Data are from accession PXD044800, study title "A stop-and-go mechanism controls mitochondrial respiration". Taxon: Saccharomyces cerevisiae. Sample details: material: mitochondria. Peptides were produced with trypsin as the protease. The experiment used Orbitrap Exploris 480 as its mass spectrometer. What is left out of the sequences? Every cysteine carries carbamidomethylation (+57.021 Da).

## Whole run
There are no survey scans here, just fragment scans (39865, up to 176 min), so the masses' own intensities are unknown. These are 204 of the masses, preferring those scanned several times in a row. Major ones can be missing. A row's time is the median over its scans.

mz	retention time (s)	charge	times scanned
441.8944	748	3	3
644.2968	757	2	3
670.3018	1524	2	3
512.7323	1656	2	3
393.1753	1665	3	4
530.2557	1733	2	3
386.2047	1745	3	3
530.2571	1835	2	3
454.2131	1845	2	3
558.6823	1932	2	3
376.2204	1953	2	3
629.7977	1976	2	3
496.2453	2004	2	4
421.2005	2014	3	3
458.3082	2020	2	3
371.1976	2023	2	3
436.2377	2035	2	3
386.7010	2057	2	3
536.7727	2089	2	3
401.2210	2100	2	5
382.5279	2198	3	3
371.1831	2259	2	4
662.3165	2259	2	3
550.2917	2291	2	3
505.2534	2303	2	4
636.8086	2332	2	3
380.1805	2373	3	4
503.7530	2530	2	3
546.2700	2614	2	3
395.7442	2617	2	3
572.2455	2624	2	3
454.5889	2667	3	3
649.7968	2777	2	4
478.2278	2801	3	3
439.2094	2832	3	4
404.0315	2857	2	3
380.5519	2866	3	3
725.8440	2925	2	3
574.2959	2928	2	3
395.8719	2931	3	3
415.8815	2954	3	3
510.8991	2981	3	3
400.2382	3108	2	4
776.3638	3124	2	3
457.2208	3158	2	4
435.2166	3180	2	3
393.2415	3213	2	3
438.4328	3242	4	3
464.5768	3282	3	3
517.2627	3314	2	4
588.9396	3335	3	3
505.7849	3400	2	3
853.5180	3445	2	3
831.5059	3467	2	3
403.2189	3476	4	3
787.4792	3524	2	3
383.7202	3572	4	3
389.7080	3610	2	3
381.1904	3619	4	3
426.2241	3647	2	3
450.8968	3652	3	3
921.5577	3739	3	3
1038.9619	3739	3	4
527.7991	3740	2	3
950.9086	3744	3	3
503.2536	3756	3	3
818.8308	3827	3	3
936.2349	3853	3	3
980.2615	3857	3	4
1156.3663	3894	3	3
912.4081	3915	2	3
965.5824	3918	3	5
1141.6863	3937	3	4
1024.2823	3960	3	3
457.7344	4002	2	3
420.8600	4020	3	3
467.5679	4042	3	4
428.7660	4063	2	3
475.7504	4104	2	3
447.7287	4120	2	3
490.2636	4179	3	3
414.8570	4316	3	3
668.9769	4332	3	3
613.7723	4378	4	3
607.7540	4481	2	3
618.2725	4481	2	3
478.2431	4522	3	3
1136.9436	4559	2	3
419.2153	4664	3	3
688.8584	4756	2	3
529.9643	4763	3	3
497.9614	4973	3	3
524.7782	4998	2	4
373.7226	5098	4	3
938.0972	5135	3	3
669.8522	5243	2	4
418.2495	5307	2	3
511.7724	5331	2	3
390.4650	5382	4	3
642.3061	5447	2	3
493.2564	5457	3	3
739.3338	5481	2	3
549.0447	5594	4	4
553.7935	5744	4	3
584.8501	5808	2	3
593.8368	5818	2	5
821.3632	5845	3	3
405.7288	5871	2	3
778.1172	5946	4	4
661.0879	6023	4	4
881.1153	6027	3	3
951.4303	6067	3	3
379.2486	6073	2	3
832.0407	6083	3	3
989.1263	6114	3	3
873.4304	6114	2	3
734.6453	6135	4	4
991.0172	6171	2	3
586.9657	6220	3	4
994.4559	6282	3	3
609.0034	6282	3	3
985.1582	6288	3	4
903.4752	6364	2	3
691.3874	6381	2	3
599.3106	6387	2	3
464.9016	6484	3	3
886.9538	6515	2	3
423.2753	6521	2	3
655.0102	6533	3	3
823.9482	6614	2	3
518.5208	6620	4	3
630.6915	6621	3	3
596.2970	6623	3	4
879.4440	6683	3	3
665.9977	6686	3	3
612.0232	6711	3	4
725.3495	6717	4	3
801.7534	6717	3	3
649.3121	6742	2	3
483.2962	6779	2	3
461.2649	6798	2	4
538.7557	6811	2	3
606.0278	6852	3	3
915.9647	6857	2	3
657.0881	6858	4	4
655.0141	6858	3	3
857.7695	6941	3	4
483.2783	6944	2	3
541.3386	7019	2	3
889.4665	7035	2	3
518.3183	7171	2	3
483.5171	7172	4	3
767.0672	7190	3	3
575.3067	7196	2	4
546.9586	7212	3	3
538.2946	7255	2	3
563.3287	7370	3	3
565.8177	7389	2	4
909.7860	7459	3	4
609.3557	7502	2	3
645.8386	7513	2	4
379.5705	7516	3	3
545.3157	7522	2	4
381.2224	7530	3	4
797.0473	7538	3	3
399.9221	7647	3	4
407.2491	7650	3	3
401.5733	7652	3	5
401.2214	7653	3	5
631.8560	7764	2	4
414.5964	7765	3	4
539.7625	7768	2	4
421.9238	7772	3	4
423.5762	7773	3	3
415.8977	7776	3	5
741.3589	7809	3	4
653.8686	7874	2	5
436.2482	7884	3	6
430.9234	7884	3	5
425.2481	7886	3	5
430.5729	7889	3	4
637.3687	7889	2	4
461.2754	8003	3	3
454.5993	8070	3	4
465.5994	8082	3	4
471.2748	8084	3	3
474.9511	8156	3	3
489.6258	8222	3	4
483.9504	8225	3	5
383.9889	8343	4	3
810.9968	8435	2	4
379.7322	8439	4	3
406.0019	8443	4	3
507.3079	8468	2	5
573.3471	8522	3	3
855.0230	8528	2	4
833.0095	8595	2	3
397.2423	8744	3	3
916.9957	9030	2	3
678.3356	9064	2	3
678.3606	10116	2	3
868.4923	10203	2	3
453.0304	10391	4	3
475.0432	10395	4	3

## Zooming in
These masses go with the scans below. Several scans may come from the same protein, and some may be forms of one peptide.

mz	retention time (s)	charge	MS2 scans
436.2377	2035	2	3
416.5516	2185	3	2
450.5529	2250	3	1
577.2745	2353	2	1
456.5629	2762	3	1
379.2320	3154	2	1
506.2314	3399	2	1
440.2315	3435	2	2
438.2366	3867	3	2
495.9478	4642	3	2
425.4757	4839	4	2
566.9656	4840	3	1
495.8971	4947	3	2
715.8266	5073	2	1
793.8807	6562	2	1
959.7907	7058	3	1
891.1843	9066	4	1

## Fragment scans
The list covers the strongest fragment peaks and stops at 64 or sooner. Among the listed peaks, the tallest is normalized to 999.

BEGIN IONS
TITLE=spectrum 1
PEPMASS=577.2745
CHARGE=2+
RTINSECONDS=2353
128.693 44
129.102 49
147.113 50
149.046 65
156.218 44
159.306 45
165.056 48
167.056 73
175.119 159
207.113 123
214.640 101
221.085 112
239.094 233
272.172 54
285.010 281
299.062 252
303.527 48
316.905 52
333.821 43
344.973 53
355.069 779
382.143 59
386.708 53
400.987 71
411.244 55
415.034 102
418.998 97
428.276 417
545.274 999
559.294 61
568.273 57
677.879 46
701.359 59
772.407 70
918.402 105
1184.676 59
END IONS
Marked peaks: 175.12: y1 +R, 428.28: y3 +PR, 772.41: y7, 386.71: y7 2+, 382.14: b3 +SFM[Oxidation], 411.24: y3-NH3, 207.11: a2, 545.27: precursor-CH4SO 2+, 568.27: precursor-H2O 2+
Putative peptide: SFM[Oxidation]AASDPRR - 90%

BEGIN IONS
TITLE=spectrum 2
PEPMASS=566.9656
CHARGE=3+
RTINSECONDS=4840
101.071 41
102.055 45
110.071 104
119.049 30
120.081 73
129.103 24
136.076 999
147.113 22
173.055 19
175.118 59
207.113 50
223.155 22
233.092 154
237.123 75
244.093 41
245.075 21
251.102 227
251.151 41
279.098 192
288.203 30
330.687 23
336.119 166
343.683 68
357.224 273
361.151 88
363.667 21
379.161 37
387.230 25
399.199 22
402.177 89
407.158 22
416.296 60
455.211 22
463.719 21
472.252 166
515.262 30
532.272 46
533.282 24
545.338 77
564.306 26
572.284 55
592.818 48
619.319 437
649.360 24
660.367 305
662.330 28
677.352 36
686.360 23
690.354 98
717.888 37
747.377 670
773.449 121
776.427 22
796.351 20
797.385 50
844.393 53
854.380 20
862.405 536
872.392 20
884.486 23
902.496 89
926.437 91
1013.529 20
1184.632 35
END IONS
Marked peaks: 147.11: y1 +K, 416.30: y3 +IR, 545.34: y4 +E, 660.37: y5 +D, 330.69: y5 2+, 773.45: y6 +I, 387.23: y6 2+, 902.50: y7 +E, 564.31: y9 2+ +PQ, 1184.63: y10 +G, 592.82: y10 2+, 649.36: y11 2+ +L, 717.89: y12 2+ +H, 533.28: y13 3+ +Y, 402.18: b3 +TYH, 515.26: b4 +L, 572.28: b5 +G, 797.39: b7 +PQ, 399.20: b7 2+, 926.44: b8 +E, 463.72: b8 2+, 129.10: y1-H2O, 884.49: y7-H2O, 1013.53: y8-NH3, 455.21: b8-NH3 2+, 237.12: a2, 101.07: imm Q, 102.06: imm E, 110.07: imm H, 136.08: imm Y
Putative peptide: TYHLGPQEIDEIRK - 99%

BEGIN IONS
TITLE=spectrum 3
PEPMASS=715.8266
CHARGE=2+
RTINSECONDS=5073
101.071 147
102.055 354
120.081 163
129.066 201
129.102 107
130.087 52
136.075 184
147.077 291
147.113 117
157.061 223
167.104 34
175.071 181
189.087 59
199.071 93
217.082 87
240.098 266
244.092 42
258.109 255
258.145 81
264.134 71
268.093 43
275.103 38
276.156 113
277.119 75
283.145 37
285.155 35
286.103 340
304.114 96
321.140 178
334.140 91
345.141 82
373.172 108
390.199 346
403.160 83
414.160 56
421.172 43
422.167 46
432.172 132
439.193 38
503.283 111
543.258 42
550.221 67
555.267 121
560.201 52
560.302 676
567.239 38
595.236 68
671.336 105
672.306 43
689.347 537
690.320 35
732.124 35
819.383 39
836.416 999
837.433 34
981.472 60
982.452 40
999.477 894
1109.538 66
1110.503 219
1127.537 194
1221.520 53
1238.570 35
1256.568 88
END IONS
Marked peaks: 147.11: y1 +K, 276.16: y2 +E, 390.20: y3 +N, 503.28: y4 +L, 560.30: y5 +G, 689.35: y6 +E, 836.42: y7 +F, 999.48: y8 +Y, 1127.54: y9 +Q, 672.31: y11 2+ +SE, 175.07: b2 +SS, 304.11: b3 +E, 432.17: b4 +Q, 595.24: b5 +Y, 129.10: y1-H2O, 130.09: y1-NH3, 258.15: y2-H2O, 373.17: y3-NH3, 671.34: y6-H2O, 819.38: y7-NH3, 981.47: y8-H2O, 982.45: y8-NH3, 1110.50: y9-NH3, 555.27: y9-H2O 2+, 1238.57: y10-H2O, 157.06: b2-H2O, 286.10: b3-H2O, 414.16: b4-H2O, 147.08: a2, 567.24: a5, 189.09: int(SE-CO), 199.07: int(SE-H2O), 217.08: int(SE), 240.10: int(EQ-H2O), 244.09: int(NE), 258.11: int(EQ), 277.12: int(FE), 285.16: int(GLN), 334.14: int(FEG), 345.14: int(SEQ), 403.16: int(EQY-H2O), 421.17: int(EQY), 101.07: imm Q, 102.06: imm E, 120.08: imm F, 136.08: imm Y
Putative peptide: SSEQYFEGLNEK - 99%

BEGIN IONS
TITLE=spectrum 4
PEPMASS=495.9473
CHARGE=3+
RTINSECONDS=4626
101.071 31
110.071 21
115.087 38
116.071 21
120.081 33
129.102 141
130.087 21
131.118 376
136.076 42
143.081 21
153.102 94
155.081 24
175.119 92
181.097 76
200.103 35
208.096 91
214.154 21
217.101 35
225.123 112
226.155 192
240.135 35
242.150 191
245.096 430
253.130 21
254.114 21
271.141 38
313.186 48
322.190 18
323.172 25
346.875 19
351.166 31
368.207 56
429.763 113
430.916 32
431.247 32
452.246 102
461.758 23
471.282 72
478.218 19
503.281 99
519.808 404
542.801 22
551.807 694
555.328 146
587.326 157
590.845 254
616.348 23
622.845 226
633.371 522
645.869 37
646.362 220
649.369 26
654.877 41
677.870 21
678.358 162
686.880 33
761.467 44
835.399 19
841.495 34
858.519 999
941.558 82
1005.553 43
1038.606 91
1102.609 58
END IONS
Marked peaks: 175.12: y1 +R, 322.19: y2 +F, 633.37: y5 +PTL, 761.47: y6 +K, 858.52: y7 +P, 429.76: y7 2+, 1005.55: y8 +M[Oxidation], 503.28: y8 2+, 1102.61: y9 +P, 551.81: y9 2+, 587.33: y10 2+ +A, 622.85: y11 2+ +A, 686.88: y12 2+ +Q, 242.15: b2 +LQ, 313.19: b3 +A, 616.35: y5-NH3, 841.50: y7-NH3, 941.56: y8-CH4SO, 471.28: y8-CH4SO 2+, 1038.61: y9-CH4SO, 519.81: y9-CH4SO 2+, 542.80: y9-H2O 2+, 555.33: y10-CH4SO 2+, 590.85: y11-CH4SO 2+, 654.88: y12-CH4SO 2+, 677.87: y12-H2O 2+, 678.36: y12-NH3 2+, 225.12: b2-NH3, 214.15: a2, 115.09: int(AA-CO), 143.08: int(AA), 200.10: int(QA), 217.10: int(PM[Oxidation]-CO), 226.16: int(PK), 240.14: int(AAP), 245.10: int(PM[Oxidation]), 271.14: int(QAA), 101.07: imm Q, 120.08: imm F
Putative peptide: LQAAPM[Oxidation]PKPTLFR - 99%

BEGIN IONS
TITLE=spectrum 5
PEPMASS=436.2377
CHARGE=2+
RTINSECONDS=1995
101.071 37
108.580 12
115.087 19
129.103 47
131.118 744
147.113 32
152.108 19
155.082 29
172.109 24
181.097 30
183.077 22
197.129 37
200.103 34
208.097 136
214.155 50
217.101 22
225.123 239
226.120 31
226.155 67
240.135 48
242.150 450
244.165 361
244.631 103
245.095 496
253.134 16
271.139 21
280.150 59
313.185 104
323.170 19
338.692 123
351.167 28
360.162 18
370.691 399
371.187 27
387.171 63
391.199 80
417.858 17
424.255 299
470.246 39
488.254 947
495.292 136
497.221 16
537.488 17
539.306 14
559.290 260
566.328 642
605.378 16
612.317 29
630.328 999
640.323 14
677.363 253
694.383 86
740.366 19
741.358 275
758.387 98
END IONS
Against scan 4, this peptide measures about 614.36 Da lighter. The peaks in common include scan 4's b2 and b3. Moved by the same mass, divided by the ion's charge: scan 4's y6 to 147.11 (y1 here), y7 to 244.17 (y2 here), y8 to 391.20 (y3 here), y9 to 488.25 (y4 here), y9 2+ to 244.63 (y4 2+ here).
Marked peaks: 147.11: y1 +K, 244.17: y2 +P, 391.20: y3 +M[Oxidation], 488.25: y4 +P, 244.63: y4 2+, 559.29: y5 +A, 280.15: y5 2+, 630.33: y6 +A, 758.39: y7 +Q, 242.15: b2 +LQ, 313.19: b3 +A, 129.10: y1-H2O, 226.16: y2-H2O, 424.26: y4-CH4SO, 470.25: y4-H2O, 495.29: y5-CH4SO, 566.33: y6-CH4SO, 741.36: y7-NH3, 371.19: y7-NH3 2+, 225.12: b2-NH3, 214.16: a2, 172.11: int(QA-CO), 200.10: int(QA), 217.10: int(PM[Oxidation]-CO), 240.14: int(AAP), 245.10: int(PM[Oxidation]), 271.14: int(QAA), 387.17: int(AAPM[Oxidation]), 101.07: imm Q
Putative peptide: LQAAPM[Oxidation]PK - 99%

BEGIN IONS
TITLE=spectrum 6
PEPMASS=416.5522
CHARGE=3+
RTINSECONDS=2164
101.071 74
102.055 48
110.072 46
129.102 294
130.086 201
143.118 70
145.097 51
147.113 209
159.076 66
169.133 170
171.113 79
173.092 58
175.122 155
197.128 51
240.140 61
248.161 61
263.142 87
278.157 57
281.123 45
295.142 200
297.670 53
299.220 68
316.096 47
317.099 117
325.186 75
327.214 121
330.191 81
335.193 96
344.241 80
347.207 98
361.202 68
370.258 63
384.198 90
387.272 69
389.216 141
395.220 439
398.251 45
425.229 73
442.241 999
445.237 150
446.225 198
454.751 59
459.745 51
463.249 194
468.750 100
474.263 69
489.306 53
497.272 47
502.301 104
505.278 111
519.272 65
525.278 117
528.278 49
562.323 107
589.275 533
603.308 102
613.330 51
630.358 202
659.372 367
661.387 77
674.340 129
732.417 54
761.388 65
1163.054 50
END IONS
Marked peaks: 147.11: y1 +K, 248.16: y2 +T, 335.19: y3 +S, 463.25: y4 +Q, 562.32: y5 +V, 659.37: y6 +P, 330.19: y6 2+, 327.21: b3 +RGL, 442.24: b4 +D, 589.28: b5 +M[Oxidation], 295.14: b5 2+, 129.10: y1-H2O, 130.09: y1-NH3, 445.24: y4-H2O, 446.23: y4-NH3, 525.28: b5-CH4SO, 384.20: b7-H2O 2+, 299.22: a3, 395.22: precursor-CH4SO 3+, 143.12: int(GL-CO), 169.13: int(PV-CO), 171.11: int(GL), 197.13: int(PV), 325.19: int(PVQ), 101.07: imm Q
Putative peptide: RGLDM[Oxidation]PVQSTK - 99%

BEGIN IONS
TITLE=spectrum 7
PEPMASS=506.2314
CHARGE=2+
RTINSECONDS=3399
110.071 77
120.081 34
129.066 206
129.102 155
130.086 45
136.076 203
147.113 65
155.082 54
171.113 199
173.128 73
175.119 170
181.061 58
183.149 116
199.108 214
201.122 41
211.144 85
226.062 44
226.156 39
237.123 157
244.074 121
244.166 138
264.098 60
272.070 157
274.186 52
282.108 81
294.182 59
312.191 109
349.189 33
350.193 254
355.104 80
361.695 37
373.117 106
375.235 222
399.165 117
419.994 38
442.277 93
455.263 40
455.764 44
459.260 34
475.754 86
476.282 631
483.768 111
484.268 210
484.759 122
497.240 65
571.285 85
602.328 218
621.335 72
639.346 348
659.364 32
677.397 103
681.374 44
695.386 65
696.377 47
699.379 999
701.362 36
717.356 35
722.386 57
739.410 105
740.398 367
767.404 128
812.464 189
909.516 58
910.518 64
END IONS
Marked peaks: 175.12: y1 +R, 274.19: y2 +V, 375.24: y3 +T, 476.28: y4 +T, 639.35: y5 +Y, 740.40: y6 +T, 272.07: b2 +[Gln->pyro-Glu]-QC, 373.12: b3 +T, 459.26: y4-NH3, 621.34: y5-H2O, 722.39: y6-H2O, 361.70: y6-H2O 2+, 355.10: b3-H2O, 244.07: a2, 136.08: imm Y
Putative peptide: [Gln->pyro-Glu]-QCTYTTVR - 99%

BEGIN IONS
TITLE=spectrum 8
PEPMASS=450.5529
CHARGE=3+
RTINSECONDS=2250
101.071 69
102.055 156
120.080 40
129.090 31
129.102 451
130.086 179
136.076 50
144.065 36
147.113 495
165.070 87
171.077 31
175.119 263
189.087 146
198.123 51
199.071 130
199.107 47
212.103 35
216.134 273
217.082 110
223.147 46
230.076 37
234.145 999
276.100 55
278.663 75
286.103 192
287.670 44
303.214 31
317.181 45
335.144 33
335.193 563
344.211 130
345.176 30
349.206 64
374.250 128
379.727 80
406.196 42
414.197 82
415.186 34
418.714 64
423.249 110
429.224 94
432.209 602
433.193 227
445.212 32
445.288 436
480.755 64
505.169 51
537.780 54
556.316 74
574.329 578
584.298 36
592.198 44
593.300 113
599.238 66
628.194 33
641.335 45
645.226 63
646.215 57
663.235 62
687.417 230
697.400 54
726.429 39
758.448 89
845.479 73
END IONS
Marked peaks: 175.12: y1 +R, 303.21: y2 +K, 374.25: y3 +A, 445.29: y4 +A, 223.15: y4 2+, 574.33: y5 +E, 287.67: y5 2+, 687.42: y6 +L, 344.21: y6 2+, 758.45: y7 +A, 379.73: y7 2+, 845.48: y8 +S, 423.25: y8 2+, 480.76: y9 2+ +D, 537.78: y10 2+ +N, 276.10: b2 +M[Oxidation]Q, 505.17: b4 +ND, 592.20: b5 +S, 663.24: b6 +A, 556.32: y5-H2O, 278.66: y5-H2O 2+, 593.30: y11-NH3 2+, 212.10: b2-CH4SO, 599.24: b6-CH4SO, 645.23: b6-H2O, 646.22: b6-NH3, 429.22: precursor-CH4SO 3+, 101.07: imm Q, 102.06: imm E
Putative peptide: M[Oxidation]QNDSALEAAKR - 99%

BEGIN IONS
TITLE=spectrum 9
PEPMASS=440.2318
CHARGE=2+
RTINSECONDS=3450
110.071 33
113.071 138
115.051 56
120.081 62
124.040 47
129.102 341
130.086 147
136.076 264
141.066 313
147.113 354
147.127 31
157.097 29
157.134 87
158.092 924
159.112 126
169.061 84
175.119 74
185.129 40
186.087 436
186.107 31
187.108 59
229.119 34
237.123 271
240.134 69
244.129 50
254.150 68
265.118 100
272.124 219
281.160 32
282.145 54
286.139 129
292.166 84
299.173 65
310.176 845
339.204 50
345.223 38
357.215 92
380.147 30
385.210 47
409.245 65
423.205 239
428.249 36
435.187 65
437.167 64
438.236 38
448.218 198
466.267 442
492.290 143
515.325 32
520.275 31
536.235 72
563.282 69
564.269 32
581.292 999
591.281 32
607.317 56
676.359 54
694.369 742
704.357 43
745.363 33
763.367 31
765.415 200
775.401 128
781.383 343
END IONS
Marked peaks: 147.11: y1 +K, 310.18: y2 +Y, 409.25: y3 +V, 466.27: y4 +G, 581.29: y5 +D, 765.42: y7 +AI, 186.09: b2 +NA, 299.17: b3 +I, 129.10: y1-H2O, 130.09: y1-NH3, 292.17: y2-H2O, 563.28: y5-H2O, 564.27: y5-NH3, 169.06: b2-NH3, 281.16: b3-H2O, 282.15: b3-NH3, 158.09: a2, 157.10: int(GV), 157.13: int(AI-CO), 185.13: int(AI), 229.12: int(ID), 272.12: int(DGV), 286.14: int(IDG), 385.21: int(IDGV), 435.19: int(DGVY), 136.08: imm Y
Putative peptide: NAIDGVYK - 99%

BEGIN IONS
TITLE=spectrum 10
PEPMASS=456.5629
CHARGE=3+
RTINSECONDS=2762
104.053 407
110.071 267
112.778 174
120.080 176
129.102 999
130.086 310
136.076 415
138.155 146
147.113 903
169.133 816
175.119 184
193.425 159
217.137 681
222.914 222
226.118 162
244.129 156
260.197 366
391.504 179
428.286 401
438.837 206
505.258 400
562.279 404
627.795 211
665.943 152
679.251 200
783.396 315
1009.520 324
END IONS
Marked peaks: 147.11: y1 +K, 260.20: y2 +L, 428.29: y4 +PA, 1009.52: y10, 505.26: y10 2+, 562.28: y11 2+ +N, 627.80: y12 2+ +M, 129.10: y1-H2O, 130.09: y1-NH3, 217.14: a2, 226.12: int(QP), 104.05: imm M, 110.07: imm H
Putative peptide: IMNGSGDHQPALK - 99%

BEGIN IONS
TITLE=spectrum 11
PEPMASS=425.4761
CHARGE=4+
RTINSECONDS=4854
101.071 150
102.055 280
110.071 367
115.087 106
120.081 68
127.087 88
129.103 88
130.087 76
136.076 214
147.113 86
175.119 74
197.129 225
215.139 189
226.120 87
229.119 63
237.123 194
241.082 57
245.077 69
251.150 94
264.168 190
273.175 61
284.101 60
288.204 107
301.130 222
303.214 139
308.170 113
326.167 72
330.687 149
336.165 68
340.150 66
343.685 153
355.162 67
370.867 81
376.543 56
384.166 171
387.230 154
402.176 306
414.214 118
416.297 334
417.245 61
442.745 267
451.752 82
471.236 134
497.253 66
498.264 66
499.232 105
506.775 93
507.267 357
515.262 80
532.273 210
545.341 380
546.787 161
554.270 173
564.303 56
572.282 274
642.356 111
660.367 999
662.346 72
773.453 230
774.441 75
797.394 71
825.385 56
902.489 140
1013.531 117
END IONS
Same neutral mass as scan 2, in a different charge state and at about the same time. Shared peaks include that scan's y3, y4, y5, y5 2+, y6, y6 2+, y7 and y9 2+.
Marked peaks: 147.11: y1 +K, 303.21: y2 +R, 416.30: y3 +I, 545.34: y4 +E, 273.18: y4 2+, 660.37: y5 +D, 330.69: y5 2+, 773.45: y6 +I, 387.23: y6 2+, 902.49: y7 +E, 451.75: y7 2+, 564.30: y9 2+ +PQ, 376.54: y9 3+, 402.18: b3 +TYH, 515.26: b4 +L, 572.28: b5 +G, 797.39: b7 +PQ, 129.10: y1-H2O, 130.09: y1-NH3, 264.17: y4-H2O 2+, 642.36: y5-H2O, 442.75: y7-H2O 2+, 1013.53: y8-NH3, 506.78: y8-H2O 2+, 507.27: y8-NH3 2+, 384.17: b3-H2O, 497.25: b4-H2O, 554.27: b5-H2O, 326.17: b6-H2O 2+, 237.12: a2, 226.12: int(PQ), 229.12: int(ID), 245.08: int(DE), 251.15: int(HL), 301.13: int(YH), 308.17: int(HLG), 355.16: int(PQE), 414.21: int(YHL), 471.24: int(YHLG), 101.07: imm Q, 102.06: imm E, 110.07: imm H, 136.08: imm Y
Putative peptide: TYHLGPQEIDEIRK - 99%

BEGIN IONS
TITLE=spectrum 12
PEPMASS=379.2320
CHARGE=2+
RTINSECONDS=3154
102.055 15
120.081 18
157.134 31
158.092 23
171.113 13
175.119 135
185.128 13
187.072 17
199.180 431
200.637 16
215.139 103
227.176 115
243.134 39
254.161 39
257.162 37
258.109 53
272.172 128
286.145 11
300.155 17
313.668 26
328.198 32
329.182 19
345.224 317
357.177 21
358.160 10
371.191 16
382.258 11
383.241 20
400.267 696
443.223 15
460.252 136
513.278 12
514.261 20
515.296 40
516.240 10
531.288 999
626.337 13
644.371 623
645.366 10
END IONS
Marked peaks: 175.12: y1 +R, 345.22: y3 +AV, 460.25: y4 +D, 531.29: y5 +A, 644.37: y6 +L, 227.18: b2 +IL, 158.09: y1-NH3, 257.16: y2-NH3, 328.20: y3-NH3, 443.22: y4-NH3, 513.28: y5-H2O, 514.26: y5-NH3, 199.18: a2, 157.13: int(LA-CO), 171.11: int(AV), 185.13: int(LA), 187.07: int(AD), 258.11: int(ADA), 300.16: int(LAD), 357.18: int(ADAV), 371.19: int(LADA)
Putative peptide: ILADAVR - 99%

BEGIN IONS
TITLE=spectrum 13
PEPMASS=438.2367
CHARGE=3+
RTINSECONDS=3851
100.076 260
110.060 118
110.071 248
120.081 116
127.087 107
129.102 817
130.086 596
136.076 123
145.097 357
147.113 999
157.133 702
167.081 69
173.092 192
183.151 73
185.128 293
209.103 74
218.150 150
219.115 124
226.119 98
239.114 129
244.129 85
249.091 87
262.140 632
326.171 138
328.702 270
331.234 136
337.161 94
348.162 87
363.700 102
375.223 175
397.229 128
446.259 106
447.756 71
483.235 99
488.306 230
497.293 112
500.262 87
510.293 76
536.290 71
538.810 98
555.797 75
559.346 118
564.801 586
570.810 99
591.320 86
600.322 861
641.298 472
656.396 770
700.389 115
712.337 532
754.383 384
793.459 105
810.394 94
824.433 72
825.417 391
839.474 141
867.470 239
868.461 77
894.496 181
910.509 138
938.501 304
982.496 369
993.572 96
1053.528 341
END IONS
Marked peaks: 147.11: y1 +K, 218.15: y2 +A, 331.23: y3 +L, 446.26: y4 +D, 559.35: y5 +L, 656.40: y6 +P, 328.70: y6 2+, 793.46: y7 +H, 397.23: y7 2+, 894.50: y8 +T, 447.76: y8 2+, 993.57: y9 +V, 497.29: y9 2+, 570.81: y10 2+ +M[Oxidation], 173.09: b2 +AT, 129.10: y1-H2O, 130.09: y1-NH3, 538.81: y10-CH4SO 2+, 145.10: a2, 326.17: int(PLD), 510.29: int(PLDLA), 110.07: imm H
Putative peptide: ATM[Oxidation]VTHPLDLAK - 99%

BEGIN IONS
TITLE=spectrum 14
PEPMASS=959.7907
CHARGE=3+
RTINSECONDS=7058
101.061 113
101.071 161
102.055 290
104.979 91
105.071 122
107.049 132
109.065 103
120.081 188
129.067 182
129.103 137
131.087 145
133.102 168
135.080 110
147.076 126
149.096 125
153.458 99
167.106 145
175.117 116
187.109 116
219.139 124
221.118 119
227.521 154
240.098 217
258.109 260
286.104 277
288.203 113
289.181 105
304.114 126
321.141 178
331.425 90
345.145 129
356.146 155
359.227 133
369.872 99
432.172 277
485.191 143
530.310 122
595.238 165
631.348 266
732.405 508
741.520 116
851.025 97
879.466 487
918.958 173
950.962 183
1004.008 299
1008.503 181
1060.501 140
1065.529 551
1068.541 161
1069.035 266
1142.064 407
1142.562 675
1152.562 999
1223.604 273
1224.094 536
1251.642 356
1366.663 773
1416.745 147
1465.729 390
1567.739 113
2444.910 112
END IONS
Compared with scan 3, the neutral mass is about 1446.71 Da heavier. Shared peaks include scan 3's b3, b4 and b5.
Marked peaks: 175.12: y1 +R, 288.20: y2 +L, 530.31: y4 +NQ, 631.35: y5 +T, 732.41: y6 +T, 879.47: y7 +F, 1008.50: y8 +E, 1065.53: y9 +G, 1152.56: y10 +S, 1251.64: y11 +V, 1366.66: y12 +D, 1465.73: y13 +V, 918.96: y16 2+ +NEK, 1004.01: y18 2+ +GL, 1068.54: y19 2+ +E, 1142.06: y20 2+ +F, 1223.60: y21 2+ +Y, 304.11: b3 +SSE, 432.17: b4 +Q, 595.24: b5 +Y, 286.10: b3-H2O, 147.08: a2, 187.11: int(VS), 240.10: int(EQ-H2O), 258.11: int(EQ), 101.07: imm Q, 102.06: imm E, 120.08: imm F, 1069.04: y19 2+ isotope, 1142.56: y20 2+ isotope
Putative peptide: SSEQYFEGLNEKVDVSGEFTTNQLR - 99%

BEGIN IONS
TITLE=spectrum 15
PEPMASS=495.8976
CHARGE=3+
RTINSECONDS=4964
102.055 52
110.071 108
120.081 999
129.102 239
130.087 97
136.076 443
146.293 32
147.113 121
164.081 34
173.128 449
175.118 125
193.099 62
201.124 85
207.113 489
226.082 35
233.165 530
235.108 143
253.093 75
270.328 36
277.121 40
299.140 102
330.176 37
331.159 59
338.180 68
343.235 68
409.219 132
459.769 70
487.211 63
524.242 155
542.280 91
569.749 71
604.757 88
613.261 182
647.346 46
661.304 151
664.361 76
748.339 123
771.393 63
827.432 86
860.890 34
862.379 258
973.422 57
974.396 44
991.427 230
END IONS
Marked peaks: 175.12: y1 +R, 338.18: y2 +Y, 409.22: y3 +A, 524.24: y4 +D, 661.30: y5 +H, 331.16: y5 2+, 748.34: y6 +S, 862.38: y7 +N, 991.43: y8 +E, 569.75: y9 2+ +F, 613.26: y10 2+ +S, 973.42: y8-H2O, 974.40: y8-NH3, 487.21: y8-H2O 2+, 604.76: y10-NH3 2+, 330.18: b3-H2O, 233.17: a2, 173.13: int(IS-CO), 201.12: int(IS), 207.11: int(SF-CO), 235.11: int(SF), 253.09: int(HD), 102.06: imm E, 110.07: imm H, 120.08: imm F, 136.08: imm Y
Putative peptide: FISFENSHDAYR - 99%

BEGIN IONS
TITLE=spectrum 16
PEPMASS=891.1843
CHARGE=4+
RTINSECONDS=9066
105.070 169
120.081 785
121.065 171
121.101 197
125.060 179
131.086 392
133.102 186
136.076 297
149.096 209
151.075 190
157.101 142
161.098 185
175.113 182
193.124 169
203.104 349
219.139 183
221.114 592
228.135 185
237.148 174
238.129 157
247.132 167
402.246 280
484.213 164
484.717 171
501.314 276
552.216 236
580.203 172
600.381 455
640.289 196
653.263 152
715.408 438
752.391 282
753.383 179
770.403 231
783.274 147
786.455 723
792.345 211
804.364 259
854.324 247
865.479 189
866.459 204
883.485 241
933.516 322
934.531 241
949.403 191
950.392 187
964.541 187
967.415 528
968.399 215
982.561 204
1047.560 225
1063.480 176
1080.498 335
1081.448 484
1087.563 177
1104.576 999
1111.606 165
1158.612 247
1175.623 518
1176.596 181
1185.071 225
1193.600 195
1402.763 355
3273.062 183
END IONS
Marked peaks: 402.25: y3 +NIR, 501.31: y4 +V, 600.38: y5 +V, 715.41: y6 +D, 786.46: y7 +A, 933.52: y8 +F, 1047.56: y9 +N, 1104.58: y10 +G, 1175.62: y11 +A, 1402.76: y14 +GGL, 1185.07: y23 2+, 804.36: b7, 967.42: b8 +Y, 1080.50: b9 +L, 1193.60: b10 +L, 1087.56: y10-NH3, 1158.61: y11-NH3, 949.40: b8-H2O, 950.39: b8-NH3, 1063.48: b9-NH3, 228.14: int(NI), 120.08: imm F, 136.08: imm Y
Putative peptide: EQLTNM[Oxidation]AYLLPCSM[Oxidation]FSGAIGGLAGNFADVVNIR - 90%

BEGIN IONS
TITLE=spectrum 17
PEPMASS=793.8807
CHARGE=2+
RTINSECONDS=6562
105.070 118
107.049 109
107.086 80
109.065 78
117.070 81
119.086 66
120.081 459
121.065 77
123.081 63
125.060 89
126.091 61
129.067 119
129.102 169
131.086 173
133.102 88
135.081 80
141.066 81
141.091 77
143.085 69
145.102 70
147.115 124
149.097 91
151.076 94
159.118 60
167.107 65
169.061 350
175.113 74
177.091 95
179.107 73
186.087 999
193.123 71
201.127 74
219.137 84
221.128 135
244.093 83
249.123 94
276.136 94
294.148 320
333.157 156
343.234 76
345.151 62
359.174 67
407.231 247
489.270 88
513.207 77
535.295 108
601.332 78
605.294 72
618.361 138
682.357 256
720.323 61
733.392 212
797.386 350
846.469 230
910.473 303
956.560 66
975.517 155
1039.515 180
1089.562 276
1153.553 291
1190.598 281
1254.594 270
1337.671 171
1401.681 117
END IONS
Marked peaks: 147.12: y1 +K, 294.15: y2 +M[Oxidation], 407.23: y3 +L, 535.30: y4 +Q, 682.36: y5 +F, 797.39: y6 +D, 910.47: y7 +L, 1039.52: y8 +E, 1153.55: y9 +N, 1254.59: y10 +T, 1401.68: y11 +F, 186.09: b2 +GQ, 333.16: b3 +F, 129.10: y1-H2O, 276.14: y2-H2O, 343.23: y3-CH4SO, 618.36: y5-CH4SO, 733.39: y6-CH4SO, 846.47: y7-CH4SO, 975.52: y8-CH4SO, 1089.56: y9-CH4SO, 1190.60: y10-CH4SO, 1337.67: y11-CH4SO, 169.06: b2-NH3, 221.13: int(FT-CO), 244.09: int(NE), 249.12: int(FT), 120.08: imm F
Putative peptide: GQFTNELDFQLM[Oxidation]K - 99%

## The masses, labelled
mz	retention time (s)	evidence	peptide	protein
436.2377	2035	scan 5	LQAAPM[Oxidation]PK	DIC1
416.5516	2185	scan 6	RGLDM[Oxidation]PVQSTK	MRPL20
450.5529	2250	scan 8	M[Oxidation]QNDSALEAAKR	DIC1
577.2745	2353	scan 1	SFM[Oxidation]AASDPRR	MRPL20
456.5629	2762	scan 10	IMNGSGDHQPALK	DIC1
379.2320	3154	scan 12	ILADAVR	DIC1
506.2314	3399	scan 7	[Gln->pyro-Glu]-QCTYTTVR	DIC1
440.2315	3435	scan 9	NAIDGVYK	DIC1
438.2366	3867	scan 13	ATM[Oxidation]VTHPLDLAK	DIC1
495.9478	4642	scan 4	LQAAPM[Oxidation]PKPTLFR	DIC1
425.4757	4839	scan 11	TYHLGPQEIDEIRK	MRPL20
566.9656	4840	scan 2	TYHLGPQEIDEIRK	MRPL20
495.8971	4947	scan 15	FISFENSHDAYR	PET54
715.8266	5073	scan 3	SSEQYFEGLNEK	PET54
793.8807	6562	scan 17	GQFTNELDFQLM[Oxidation]K	PET54
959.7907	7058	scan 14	SSEQYFEGLNEKVDVSGEFTTNQLR	PET54
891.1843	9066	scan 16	EQLTNM[Oxidation]AYLLPCSM[Oxidation]FSGAIGGLAGNFADVVNIR	DIC1

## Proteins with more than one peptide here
- Scans 1, 2, 6 and 11: 3 peptides of Large ribosomal subunit protein mL58 (MRPL20, P22354). These scans cover residues 74-93 and 111-124 of its 195 residues.
- Scans 3, 14, 15 and 17: 4 peptides of Protein PET54 (PET54, P10834). These scans cover residues 81-93, 162-186 and 241-252 of its 293 residues.
- Scans 4, 5, 7, 8, 9, 10, 12, 13 and 16: 9 peptides of Mitochondrial dicarboxylate transporter (DIC1, Q06143). These scans cover residues 27-38, 41-53, 78-85, 100-144, 149-156 and 235-254 of its 298 residues.